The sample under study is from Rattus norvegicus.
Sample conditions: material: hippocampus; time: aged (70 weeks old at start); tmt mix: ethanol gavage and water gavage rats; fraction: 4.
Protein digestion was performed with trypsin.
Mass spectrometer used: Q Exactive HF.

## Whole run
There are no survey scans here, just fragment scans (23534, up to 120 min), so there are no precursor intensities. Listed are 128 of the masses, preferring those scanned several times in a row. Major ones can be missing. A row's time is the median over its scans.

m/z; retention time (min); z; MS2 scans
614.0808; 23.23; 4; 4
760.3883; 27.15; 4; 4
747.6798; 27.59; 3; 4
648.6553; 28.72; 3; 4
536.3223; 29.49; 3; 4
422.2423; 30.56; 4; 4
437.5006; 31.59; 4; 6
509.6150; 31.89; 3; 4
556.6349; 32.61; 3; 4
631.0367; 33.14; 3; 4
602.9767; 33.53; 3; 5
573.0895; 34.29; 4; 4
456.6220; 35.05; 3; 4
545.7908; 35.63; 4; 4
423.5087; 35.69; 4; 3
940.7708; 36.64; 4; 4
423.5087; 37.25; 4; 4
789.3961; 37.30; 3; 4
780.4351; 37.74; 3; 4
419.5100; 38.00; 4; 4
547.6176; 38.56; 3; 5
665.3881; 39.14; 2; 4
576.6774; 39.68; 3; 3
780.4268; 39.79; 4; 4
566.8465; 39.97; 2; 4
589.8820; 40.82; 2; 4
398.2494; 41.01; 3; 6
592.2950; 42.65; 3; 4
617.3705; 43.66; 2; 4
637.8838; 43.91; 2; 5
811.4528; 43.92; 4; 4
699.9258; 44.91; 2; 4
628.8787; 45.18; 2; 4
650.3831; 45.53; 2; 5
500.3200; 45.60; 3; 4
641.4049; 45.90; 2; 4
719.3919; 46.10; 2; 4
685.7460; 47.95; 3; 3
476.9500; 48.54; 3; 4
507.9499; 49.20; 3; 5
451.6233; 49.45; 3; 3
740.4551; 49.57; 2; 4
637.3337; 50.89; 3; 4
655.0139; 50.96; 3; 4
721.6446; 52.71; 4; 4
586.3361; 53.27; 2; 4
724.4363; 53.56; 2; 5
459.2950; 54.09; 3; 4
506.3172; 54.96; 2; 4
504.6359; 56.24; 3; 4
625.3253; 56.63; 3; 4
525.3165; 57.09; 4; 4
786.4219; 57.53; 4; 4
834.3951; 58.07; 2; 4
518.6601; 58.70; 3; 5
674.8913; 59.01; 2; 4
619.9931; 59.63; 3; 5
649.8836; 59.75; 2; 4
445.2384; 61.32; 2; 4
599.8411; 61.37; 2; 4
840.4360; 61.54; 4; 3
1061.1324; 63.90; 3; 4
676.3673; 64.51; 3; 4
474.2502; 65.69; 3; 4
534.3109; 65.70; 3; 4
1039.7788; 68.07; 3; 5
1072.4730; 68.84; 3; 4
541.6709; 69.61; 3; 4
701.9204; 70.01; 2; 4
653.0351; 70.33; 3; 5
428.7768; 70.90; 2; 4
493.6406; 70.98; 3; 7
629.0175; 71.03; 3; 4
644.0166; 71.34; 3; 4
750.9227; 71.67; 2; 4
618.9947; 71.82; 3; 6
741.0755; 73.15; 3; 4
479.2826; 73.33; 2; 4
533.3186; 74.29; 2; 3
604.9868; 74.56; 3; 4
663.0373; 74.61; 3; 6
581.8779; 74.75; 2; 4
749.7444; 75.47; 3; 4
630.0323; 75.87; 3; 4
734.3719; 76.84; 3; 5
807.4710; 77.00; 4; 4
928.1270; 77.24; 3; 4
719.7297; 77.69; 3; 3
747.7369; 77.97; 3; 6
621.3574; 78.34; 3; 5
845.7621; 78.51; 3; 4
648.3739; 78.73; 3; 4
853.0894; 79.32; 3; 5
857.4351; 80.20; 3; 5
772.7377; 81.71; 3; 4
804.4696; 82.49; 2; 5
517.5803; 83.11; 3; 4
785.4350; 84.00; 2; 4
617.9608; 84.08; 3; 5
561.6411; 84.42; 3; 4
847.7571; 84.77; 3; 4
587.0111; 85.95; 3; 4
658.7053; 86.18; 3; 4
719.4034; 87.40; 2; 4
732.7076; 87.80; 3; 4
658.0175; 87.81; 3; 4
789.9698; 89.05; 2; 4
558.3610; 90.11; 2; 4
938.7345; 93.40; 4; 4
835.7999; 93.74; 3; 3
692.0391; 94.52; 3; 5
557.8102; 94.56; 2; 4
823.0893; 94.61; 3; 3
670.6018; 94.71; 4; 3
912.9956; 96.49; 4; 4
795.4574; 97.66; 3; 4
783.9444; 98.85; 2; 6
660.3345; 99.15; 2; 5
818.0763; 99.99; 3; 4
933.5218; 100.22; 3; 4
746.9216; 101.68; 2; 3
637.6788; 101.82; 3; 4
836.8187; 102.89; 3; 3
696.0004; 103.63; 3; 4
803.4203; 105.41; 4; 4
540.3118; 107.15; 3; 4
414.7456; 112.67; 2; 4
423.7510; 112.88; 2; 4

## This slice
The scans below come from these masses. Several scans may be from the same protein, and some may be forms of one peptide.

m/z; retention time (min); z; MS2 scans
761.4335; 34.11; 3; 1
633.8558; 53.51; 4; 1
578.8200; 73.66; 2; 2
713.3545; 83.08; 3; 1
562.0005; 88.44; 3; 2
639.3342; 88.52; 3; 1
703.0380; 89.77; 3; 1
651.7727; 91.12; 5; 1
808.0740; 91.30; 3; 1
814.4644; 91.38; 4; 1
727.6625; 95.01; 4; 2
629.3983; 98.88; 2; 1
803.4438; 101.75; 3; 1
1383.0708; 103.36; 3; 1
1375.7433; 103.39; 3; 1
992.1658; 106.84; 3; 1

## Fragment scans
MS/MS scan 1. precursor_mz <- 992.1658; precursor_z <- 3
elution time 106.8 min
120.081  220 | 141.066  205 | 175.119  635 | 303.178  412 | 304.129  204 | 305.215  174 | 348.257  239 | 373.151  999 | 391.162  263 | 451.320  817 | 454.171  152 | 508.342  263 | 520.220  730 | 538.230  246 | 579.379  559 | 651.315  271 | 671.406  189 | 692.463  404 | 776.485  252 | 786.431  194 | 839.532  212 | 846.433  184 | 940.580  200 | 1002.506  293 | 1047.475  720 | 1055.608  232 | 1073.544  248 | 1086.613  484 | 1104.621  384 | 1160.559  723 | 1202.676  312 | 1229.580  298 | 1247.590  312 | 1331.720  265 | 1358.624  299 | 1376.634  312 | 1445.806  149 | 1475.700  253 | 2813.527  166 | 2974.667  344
Peptide: (+304.21)-DFDFW(+31.99)LSEVEALLASEDYGK(+304.21) (85%); alternatively none of these (15%)
From: Spectrin alpha chain, non-erythrocytic 1 (Sptan1, P16086)
Annotation:
  451.320 y1
  1160.559 b6
  1047.475 b5
  1376.634 b8
  1247.590 b7
  1358.624 b8-H2O
  1229.580 b7-H2O
  1002.506 y6
  508.342 y2
  1475.700 b9
  1073.544 y7
  120.081 Imm-F
  786.431 y4
  671.406 y3
  305.215 intact tag

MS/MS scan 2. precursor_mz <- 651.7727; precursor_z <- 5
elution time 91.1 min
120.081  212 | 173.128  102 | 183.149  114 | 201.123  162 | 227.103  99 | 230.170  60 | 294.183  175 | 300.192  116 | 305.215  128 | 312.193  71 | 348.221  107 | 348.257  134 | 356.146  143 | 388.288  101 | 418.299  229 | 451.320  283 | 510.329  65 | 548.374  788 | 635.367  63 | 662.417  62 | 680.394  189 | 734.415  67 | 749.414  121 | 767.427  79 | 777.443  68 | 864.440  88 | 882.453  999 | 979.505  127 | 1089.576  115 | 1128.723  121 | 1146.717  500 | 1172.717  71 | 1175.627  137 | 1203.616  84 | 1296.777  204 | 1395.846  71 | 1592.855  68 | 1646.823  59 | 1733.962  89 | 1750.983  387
Peptide: (+304.21)-LFDSDPITVVLPEEVSK(+304.21)DNPK(+304.21) (99%)
From: Clusterin (Clu, P05371)
Annotation:
  882.453 b5
  548.374 y2
  1750.983 y10
  451.320 y1
  418.299 b1
  120.081 Imm-F
  1296.777 y6
  680.394 b3
  294.183 internal-PIT-H2O
  201.123 internal-TV
  356.146 internal-PEE
  1175.627 b8-H2O
  305.215 intact tag
  979.505 b6
  749.414 b4-H2O
  300.192 internal-TVV
  173.128 internal-TV-CO
  227.103 internal-PE
  1733.962 y10-NH3
  864.440 b5-H2O
  767.427 b4
  312.193 internal-PIT
  1395.846 y7
  777.443 y4
  510.329 internal-PITVV
  635.367 internal-SK(+304.21)D
  662.417 y3

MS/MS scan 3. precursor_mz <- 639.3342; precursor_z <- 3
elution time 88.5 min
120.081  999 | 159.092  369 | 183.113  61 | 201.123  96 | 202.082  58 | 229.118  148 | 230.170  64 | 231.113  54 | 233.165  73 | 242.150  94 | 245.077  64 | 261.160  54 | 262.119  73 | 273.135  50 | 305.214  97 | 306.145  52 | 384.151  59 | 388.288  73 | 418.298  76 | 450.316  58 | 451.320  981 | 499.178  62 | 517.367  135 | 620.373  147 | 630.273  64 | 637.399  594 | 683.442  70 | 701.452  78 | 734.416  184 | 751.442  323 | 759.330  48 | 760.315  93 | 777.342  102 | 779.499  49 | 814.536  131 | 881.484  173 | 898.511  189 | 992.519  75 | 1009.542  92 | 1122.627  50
Peptide: LDENSAFLQFNWK(+304.21) (99%)
From: Spectrin alpha chain, non-erythrocytic 1 (Sptan1, P16086)
Annotation:
  120.081 Imm-F
  451.320 y1
  637.399 y2
  159.092 Imm-W
  751.442 y3
  898.511 y4
  734.416 y3-NH3
  881.484 y4-NH3
  229.118 b2
  620.373 y2-NH3
  777.342 b7
  305.214 intact tag
  201.123 a2
  242.150 internal-LQ
  760.315 b7-NH3
  1009.542 y5-NH3
  262.119 internal-FN
  233.165 internal-FL-CO
  630.273 b6
  245.077 internal-DE
  202.082 internal-NS
  261.160 internal-FL
  306.145 internal-SAF
  1122.627 y6-NH3
  759.330 b7-H2O

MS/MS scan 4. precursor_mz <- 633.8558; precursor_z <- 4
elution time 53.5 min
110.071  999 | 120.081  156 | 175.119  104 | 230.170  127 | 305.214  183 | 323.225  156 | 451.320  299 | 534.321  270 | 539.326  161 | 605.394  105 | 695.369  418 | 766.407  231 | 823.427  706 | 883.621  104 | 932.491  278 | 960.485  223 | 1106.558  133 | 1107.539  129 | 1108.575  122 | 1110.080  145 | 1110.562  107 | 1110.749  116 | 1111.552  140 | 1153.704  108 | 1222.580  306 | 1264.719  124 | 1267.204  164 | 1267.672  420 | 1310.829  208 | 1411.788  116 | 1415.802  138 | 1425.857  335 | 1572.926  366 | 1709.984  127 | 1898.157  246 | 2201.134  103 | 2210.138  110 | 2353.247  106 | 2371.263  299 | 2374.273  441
Peptide: (+304.21)-FQDAGHFDAENIK(+304.21)K(+304.21) (99%)
From: Spectrin alpha chain, non-erythrocytic 1 (Sptan1, P16086)
Annotation:
  110.071 Imm-H
  823.427 b5
  695.369 b3
  1572.926 y8
  1425.857 y7
  1222.580 b8
  451.320 y1
  932.491 a6
  766.407 b4
  960.485 b6
  1310.829 y6
  305.214 intact tag
  120.081 Imm-F
  1709.984 y9
  1110.749 y4
  883.621 y2

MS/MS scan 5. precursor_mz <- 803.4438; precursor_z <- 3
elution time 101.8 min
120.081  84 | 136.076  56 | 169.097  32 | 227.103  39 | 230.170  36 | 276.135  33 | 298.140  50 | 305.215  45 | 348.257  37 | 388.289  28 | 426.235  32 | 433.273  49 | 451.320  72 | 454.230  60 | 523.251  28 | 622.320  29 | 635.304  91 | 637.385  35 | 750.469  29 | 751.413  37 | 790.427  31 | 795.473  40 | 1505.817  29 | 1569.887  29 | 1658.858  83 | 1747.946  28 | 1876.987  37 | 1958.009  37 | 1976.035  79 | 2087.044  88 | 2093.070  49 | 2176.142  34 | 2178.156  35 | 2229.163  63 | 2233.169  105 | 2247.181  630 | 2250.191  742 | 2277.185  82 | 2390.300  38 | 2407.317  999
Peptide: (+304.21)-QVEELYQSLLELGEK(+304.21) plus a sodium ion in place of a proton (+21.982 Da), site not determined (40%); alternatively none of these (60%)
From: Spectrin alpha chain, non-erythrocytic 1 (Sptan1, P16086), if the peptide is right
Annotation:
  1658.858 b11
  451.320 y1
  136.076 Imm-Y
  433.273 b1
  305.215 intact tag
  1958.009 b14
  1876.987 y13
  637.385 y3
  790.427 b4
  750.469 y4
  1505.817 y10
  1747.946 y12

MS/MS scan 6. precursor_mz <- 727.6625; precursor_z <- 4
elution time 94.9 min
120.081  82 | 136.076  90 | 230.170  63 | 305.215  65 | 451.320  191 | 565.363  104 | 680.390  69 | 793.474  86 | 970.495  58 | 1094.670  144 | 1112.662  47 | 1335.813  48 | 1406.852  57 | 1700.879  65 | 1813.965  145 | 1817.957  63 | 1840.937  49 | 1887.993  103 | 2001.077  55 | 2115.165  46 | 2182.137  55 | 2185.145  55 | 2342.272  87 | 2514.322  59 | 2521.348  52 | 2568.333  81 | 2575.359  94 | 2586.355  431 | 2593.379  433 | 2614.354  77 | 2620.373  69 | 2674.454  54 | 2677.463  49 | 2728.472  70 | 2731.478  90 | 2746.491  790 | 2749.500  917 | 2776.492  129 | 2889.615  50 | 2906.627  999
Peptide: (+304.21)-K(+304.21)IEDLGAAMEEALILDNK(+304.21) plus a sodium ion in place of a proton (+21.982 Da), site not determined (90%)
From: Spectrin alpha chain, non-erythrocytic 1 (Sptan1, P16086)
Annotation:
  451.320 y1
  1813.965 y14
  1094.670 b4
  565.363 y2
  793.474 y4
  680.390 y3
  1700.879 y13
  305.215 intact tag
  1817.957 b11
  1406.852 b8
  1335.813 b7
  2115.165 b14

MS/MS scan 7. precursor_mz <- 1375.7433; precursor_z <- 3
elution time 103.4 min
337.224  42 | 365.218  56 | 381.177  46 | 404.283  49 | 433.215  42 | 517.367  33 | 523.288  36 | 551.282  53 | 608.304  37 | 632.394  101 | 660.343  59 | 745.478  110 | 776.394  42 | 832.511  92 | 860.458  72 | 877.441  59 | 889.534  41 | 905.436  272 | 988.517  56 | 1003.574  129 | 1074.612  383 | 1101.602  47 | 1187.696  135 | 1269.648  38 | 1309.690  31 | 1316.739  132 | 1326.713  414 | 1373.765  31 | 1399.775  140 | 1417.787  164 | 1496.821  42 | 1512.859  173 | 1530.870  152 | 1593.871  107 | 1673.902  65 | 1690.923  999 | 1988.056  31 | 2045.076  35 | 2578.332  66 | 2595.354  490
Peptide: (+304.21)-VLDLSGNALETLPPGEGLGPAEPPGLPQLQSLNLSGNR (99%)
From: Leucine rich repeat containing 47 (Lrrc47, F1LT49)
Annotation:
  1690.923 y16
  2595.354 y26
  1326.713 y12
  1074.612 b8
  1512.859 b12-H2O
  1417.787 b11
  1530.870 b12
  1399.775 b11-H2O
  1187.696 b9
  1316.739 b10
  1003.574 b7
  745.478 b4
  1593.871 y15
  632.394 b3
  832.511 b5
  860.458 y8
  2578.332 y26-NH3
  1673.902 y16-NH3
  660.343 y6
  988.517 y9
  365.218 internal-LPPG
  551.282 internal-PPGEGL
  404.283 b1
  1101.602 y10
  381.177 internal-PPGE
  1496.821 y14
  433.215 y4
  889.534 b6
  2045.076 y20
  517.367 b2
  1988.056 y19
  1309.690 y12-NH3

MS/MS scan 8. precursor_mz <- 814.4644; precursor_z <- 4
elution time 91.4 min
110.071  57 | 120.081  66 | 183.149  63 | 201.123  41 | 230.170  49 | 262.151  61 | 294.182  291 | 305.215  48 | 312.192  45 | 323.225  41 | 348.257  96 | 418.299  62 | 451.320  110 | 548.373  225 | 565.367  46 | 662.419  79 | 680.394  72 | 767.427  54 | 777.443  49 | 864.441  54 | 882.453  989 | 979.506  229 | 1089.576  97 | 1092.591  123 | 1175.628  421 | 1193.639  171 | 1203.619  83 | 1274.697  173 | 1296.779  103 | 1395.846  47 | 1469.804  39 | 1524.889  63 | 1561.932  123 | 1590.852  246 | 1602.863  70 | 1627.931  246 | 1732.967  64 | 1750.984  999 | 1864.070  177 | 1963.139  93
The same neutral mass as scan 2, in a different charge state and at about the same time. The peaks in common include that scan's b6, y1, y2, y3, y4, y6, y7 and y10.
Peptide: (+304.21)-LFDSDPITVVLPEEVSK(+304.21)DNPK(+304.21) (99%)
From: Clusterin (Clu, P05371)
Annotation:
  1750.984 y10
  882.453 b5
  1175.628 b8-H2O
  294.182 internal-PIT-H2O
  1627.931 prec 2+
  979.506 b6
  548.373 y2
  1864.070 y11
  1274.697 b9-H2O
  1193.639 b8
  1092.591 b7
  451.320 y1
  1296.779 y6
  1963.139 y12
  662.419 y3
  680.394 b3
  120.081 Imm-F
  1732.967 y10-H2O
  1524.889 y8
  418.299 b1
  864.441 b5-H2O
  767.427 b4
  777.443 y4
  305.215 intact tag
  1395.846 y7
  565.367 b2
  312.192 internal-PIT
  201.123 internal-TV

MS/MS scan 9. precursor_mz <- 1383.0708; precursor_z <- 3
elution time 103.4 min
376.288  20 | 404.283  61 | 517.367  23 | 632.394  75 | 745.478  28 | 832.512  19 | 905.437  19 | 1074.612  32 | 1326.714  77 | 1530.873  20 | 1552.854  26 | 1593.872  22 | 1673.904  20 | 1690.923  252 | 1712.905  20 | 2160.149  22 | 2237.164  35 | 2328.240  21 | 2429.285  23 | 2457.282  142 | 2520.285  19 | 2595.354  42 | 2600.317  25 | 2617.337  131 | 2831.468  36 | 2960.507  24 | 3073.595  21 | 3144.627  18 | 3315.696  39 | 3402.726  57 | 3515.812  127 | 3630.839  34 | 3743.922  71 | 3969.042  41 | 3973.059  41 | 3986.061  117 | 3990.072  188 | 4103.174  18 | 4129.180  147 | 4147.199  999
Peptide: (+304.21)-VLDLSGNALETLPPGEGLGPAEPPGLPQLQSLNLSGNR plus a sodium ion in place of a proton (+21.982 Da), site not determined (40%); alternatively none of these (60%)
From: Leucine rich repeat containing 47 (Lrrc47, F1LT49), if the peptide is right
Annotation:
  4147.199 prec
  1690.923 y16
  2457.282 b22
  2617.337 y26
  3515.812 y35
  1326.714 y12
  632.394 b3
  3743.922 y37
  404.283 b1
  3402.726 y34
  3973.059 b37
  3315.696 y33
  2831.468 y28
  3630.839 y36
  1074.612 b8
  745.478 b4
  2600.317 y26-NH3
  2960.507 y29
  2429.285 a22
  517.367 b2
  1593.872 y15
  2160.149 b19
  2328.240 b21
  3073.595 y30
  376.288 a1
  1530.873 b12
  1673.904 y16-NH3
  832.512 b5
  2520.285 y25
  3144.627 y31

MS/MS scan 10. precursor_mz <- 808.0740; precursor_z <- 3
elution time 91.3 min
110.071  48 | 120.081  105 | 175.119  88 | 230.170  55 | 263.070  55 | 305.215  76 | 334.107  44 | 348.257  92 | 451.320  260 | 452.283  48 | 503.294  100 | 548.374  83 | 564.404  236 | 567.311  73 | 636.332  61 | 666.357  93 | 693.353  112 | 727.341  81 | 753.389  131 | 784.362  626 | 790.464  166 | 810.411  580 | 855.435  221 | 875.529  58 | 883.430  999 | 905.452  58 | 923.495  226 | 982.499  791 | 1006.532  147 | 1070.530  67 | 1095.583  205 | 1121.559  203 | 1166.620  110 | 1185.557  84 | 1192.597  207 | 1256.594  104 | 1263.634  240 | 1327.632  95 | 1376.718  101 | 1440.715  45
Peptide: (+304.21)-FDC(+57.02)GVVIAADM(+15.99)LGSYGSLAR (99%)
From: Proteasome subunit beta type-4 (Psmb4, P34067)
Annotation:
  883.430 b5
  982.499 b6
  784.362 b4
  810.411 y8
  1263.634 y13-CH4SO
  923.495 y9
  855.435 a5
  1192.597 y12-CH4SO
  1095.583 b7
  1121.559 y11-CH4SO
  1006.532 y10-CH4SO
  753.389 y7
  1166.620 b8
  120.081 Imm-F
  1256.594 y12
  1376.718 y14-CH4SO
  503.294 y5
  1327.632 y13
  666.357 y6
  175.119 y1
  1185.557 y11
  727.341 b3
  305.215 intact tag
  567.311 b2
  1070.530 y10
  263.070 internal-DM(+15.99)
  452.283 b1
  1440.715 y14
  334.107 internal-ADM(+15.99)

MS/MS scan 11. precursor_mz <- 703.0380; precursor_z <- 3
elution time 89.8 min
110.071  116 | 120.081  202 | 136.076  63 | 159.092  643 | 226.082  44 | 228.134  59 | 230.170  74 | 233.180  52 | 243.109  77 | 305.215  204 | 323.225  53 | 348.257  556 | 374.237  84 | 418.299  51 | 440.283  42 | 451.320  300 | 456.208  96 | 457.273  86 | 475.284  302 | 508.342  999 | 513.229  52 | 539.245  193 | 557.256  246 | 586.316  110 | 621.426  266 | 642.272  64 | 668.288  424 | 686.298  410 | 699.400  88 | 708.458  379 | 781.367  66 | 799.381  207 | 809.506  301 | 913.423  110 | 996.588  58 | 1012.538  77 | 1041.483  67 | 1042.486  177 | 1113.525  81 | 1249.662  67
Peptide: (+304.21)-C(+47.98)TELNQAWTSLGK(+304.21) (90%)
From: Spectrin alpha chain, non-erythrocytic 1 (Sptan1, P16086)
Annotation:
  508.342 y2
  159.092 Imm-W
  668.288 b3-H2O
  686.298 b3
  708.458 y4
  809.506 y5
  451.320 y1
  621.426 y3
  557.256 b2
  799.381 b4
  305.215 intact tag
  539.245 b2-H2O
  913.423 b5
  456.208 b1
  243.109 internal-NQ
  1041.483 b6
  781.367 b4-H2O
  228.134 internal-LN

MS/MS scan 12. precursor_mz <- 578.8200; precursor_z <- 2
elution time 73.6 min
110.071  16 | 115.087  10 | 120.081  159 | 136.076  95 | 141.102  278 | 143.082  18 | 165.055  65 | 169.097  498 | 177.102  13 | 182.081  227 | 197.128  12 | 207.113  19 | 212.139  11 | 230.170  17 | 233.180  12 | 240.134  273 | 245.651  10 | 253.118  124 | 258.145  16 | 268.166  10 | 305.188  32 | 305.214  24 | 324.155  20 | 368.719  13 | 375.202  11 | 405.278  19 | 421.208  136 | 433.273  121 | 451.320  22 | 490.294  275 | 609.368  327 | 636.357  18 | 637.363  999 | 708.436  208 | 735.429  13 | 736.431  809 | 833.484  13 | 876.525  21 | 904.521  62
Peptide: (+304.21)-QGFVPAAY (99%)
From: Spectrin alpha chain, non-erythrocytic 1 (Sptan1, P16086)
Annotation:
  637.363 b3
  736.431 b4
  169.097 internal-PA
  609.368 a3
  141.102 internal-PA-CO
  490.294 b2
  240.134 internal-PAA
  182.081 y1
  708.436 a4
  120.081 Imm-F
  421.208 y4
  253.118 y2
  433.273 b1
  136.076 Imm-Y
  904.521 b6
  305.214 intact tag
  876.525 a6
  324.155 y3
  405.278 a1
  143.082 internal-AA
  833.484 b5
  197.128 internal-VP
  268.166 internal-VPA
  115.087 internal-AA-CO

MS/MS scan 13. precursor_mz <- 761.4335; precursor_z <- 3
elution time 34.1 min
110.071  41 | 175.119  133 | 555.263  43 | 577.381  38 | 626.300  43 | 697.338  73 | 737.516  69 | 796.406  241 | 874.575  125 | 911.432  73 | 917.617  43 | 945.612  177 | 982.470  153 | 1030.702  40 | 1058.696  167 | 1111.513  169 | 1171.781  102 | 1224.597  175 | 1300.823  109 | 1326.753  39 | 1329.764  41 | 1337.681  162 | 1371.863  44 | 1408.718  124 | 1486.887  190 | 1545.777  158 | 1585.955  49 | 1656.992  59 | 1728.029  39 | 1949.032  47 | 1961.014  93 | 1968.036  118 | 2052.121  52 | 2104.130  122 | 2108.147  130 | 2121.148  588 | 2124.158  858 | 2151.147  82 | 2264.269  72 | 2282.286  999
Peptide: (+304.21)-K(+304.21)HALLEADVAAHQDR (99%)
From: Spectrin alpha chain, non-erythrocytic 1 (Sptan1, P16086)
Annotation:
  2282.286 prec
  796.406 y7
  1486.887 b8
  945.612 b3
  1224.597 y11
  1111.513 y10
  1058.696 b4
  1337.681 y12
  1545.777 y14
  982.470 y9
  175.119 y1
  874.575 b2
  1408.718 y13
  1300.823 b6
  1171.781 b5
  697.338 y6
  911.432 y8
  737.516 b1
  1656.992 b10
  1585.955 b9
  1371.863 b7
  917.617 a3
  626.300 y5
  555.263 y4
  110.071 Imm-H
  1030.702 a4
  1728.029 b11

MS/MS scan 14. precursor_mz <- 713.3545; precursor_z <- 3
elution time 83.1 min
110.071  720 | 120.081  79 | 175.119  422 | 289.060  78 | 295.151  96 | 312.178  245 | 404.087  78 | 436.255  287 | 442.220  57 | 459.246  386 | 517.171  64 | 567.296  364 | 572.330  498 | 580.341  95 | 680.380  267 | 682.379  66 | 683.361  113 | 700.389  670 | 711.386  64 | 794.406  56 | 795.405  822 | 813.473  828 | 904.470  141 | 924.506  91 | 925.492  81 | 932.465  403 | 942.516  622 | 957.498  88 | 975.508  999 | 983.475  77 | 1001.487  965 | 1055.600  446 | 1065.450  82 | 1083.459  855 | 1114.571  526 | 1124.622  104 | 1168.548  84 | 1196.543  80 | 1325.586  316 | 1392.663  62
Peptide: (+304.21)-MMLDHC(+47.98)LELQLFHR (90%)
From: Spectrin alpha chain, non-erythrocytic 1 (Sptan1, P16086)
Annotation:
  1083.459 b6
  813.473 y6
  795.405 b4
  110.071 Imm-H
  700.389 y5
  942.516 y7
  572.330 y4
  1055.600 y8
  175.119 y1
  932.465 b5
  459.246 y3
  567.296 b2
  1325.586 b8
  436.255 b1
  680.380 b3
  312.178 y2
  904.470 a5
  683.361 y5-NH3
  295.151 y2-NH3
  924.506 y7-H2O
  1168.548 a7
  1065.450 b6-H2O
  925.492 y7-NH3
  1196.543 b7
  120.081 Imm-F
  404.087 internal-DHC(+47.98)
  289.060 internal-HC(+47.98)
  517.171 internal-LDHC(+47.98)
  442.220 y3-NH3

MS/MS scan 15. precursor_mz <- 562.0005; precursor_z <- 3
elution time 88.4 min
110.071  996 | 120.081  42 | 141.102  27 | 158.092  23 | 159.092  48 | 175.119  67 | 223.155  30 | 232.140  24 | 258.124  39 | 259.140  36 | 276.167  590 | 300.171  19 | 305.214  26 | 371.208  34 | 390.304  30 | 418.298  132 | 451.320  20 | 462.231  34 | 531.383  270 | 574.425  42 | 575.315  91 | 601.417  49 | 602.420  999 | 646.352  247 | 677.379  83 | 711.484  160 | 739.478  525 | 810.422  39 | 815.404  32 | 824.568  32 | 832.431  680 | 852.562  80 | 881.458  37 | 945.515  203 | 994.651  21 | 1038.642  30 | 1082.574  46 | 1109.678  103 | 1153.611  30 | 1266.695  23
Peptide: (+304.21)-LLAHIWALADTR (99%)
From: Epidermal growth factor receptor substrate 15-like 1 (Eps15l1, A0A8I6A726)
Annotation:
  602.420 b3
  110.071 Imm-H
  832.431 y7
  276.167 y2
  739.478 b4
  531.383 b2
  646.352 y6
  945.515 y8
  711.484 a4
  418.298 b1
  1109.678 b7
  575.315 y5
  852.562 b5
  175.119 y1
  159.092 Imm-W
  1082.574 y9
  574.425 a3
  258.124 internal-WA
  259.140 y2-NH3
  462.231 y4
  371.208 internal-IWA
  815.404 y7-NH3
  824.568 a5
  1153.611 y10
  1038.642 b6
  390.304 a1
  305.214 intact tag
  158.092 y1-NH3
  1266.695 y11
  300.171 internal-IW

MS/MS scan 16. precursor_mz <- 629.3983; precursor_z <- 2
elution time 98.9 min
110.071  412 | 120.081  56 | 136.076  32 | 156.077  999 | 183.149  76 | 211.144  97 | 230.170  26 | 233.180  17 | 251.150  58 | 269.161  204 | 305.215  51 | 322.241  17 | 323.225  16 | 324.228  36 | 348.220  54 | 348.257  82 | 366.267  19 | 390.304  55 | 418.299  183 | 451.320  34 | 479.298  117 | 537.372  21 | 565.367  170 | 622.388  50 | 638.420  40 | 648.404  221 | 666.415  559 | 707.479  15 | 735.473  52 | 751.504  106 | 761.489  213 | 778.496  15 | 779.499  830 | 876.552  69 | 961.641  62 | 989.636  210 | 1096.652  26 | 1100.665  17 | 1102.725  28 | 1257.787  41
Peptide: (+304.21)-LFTLPLLH (99%)
From: Leucine rich repeat containing 47 (Lrrc47, F1LT49)
Annotation:
  156.077 y1
  779.499 b4
  666.415 b3
  110.071 Imm-H
  648.404 b3-H2O
  761.489 b4-H2O
  989.636 b6
  269.161 y2
  418.299 b1
  565.367 b2
  479.298 y4
  751.504 a4
  211.144 internal-LP
  183.149 internal-LP-CO
  876.552 b5
  961.641 a6
  251.150 y2-H2O
  120.081 Imm-F
  390.304 a1
  305.215 intact tag
  1257.787 prec
  638.420 a3
  324.228 internal-LPL
  1102.725 b7
  537.372 a2

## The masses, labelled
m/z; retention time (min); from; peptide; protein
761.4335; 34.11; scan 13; (+304.21)-K(+304.21)HALLEADVAAHQDR; Sptan1
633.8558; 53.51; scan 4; (+304.21)-FQDAGHFDAENIK(+304.21)K(+304.21); Sptan1
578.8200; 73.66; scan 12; (+304.21)-QGFVPAAY; Sptan1
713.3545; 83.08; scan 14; (+304.21)-MMLDHC(+47.98)LELQLFHR; Sptan1
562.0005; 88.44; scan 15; (+304.21)-LLAHIWALADTR; Eps15l1
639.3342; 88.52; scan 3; LDENSAFLQFNWK(+304.21); Sptan1
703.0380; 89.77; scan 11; (+304.21)-C(+47.98)TELNQAWTSLGK(+304.21); Sptan1
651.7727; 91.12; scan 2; (+304.21)-LFDSDPITVVLPEEVSK(+304.21)DNPK(+304.21); Clu
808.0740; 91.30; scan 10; (+304.21)-FDC(+57.02)GVVIAADM(+15.99)LGSYGSLAR; Psmb4
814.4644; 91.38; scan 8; (+304.21)-LFDSDPITVVLPEEVSK(+304.21)DNPK(+304.21); Clu
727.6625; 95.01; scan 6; (+304.21)-K(+304.21)IEDLGAAMEEALILDNK(+304.21) with a sodium ion in place of a proton (+21.982 Da) (unlocalised); Sptan1
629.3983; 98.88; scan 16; (+304.21)-LFTLPLLH; Lrrc47
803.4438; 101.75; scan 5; (+304.21)-QVEELYQSLLELGEK(+304.21) + a sodium ion in place of a proton (+21.982 Da) (site open) (only a guess); Sptan1, if the peptide is right
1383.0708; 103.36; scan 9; (+304.21)-VLDLSGNALETLPPGEGLGPAEPPGLPQLQSLNLSGNR, carrying a sodium ion in place of a proton (+21.982 Da) at an undetermined site (only a guess); Lrrc47, if the peptide is right
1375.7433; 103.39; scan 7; (+304.21)-VLDLSGNALETLPPGEGLGPAEPPGLPQLQSLNLSGNR; Lrrc47
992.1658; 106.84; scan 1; (+304.21)-DFDFW(+31.99)LSEVEALLASEDYGK(+304.21); Sptan1

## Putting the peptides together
- Scans 1, 3, 4, 6, 11, 12, 13 and 14: 8 peptides of Spectrin alpha chain, non-erythrocytic 1 (Sptan1, P16086). These scans cover residues 719-733, 744-757, 1013-1020, 1314-1326, 1439-1452, 1669-1688, 1972-1984 and 2264-2281 of its 2472 residues. Scan 5 may belong here too.
- Scans 7 and 16: 2 peptides of Leucine rich repeat containing 47 (Lrrc47, F1LT49). These scans cover residues 68-75 and 125-162 of its 601 residues. Scan 9 may belong here too.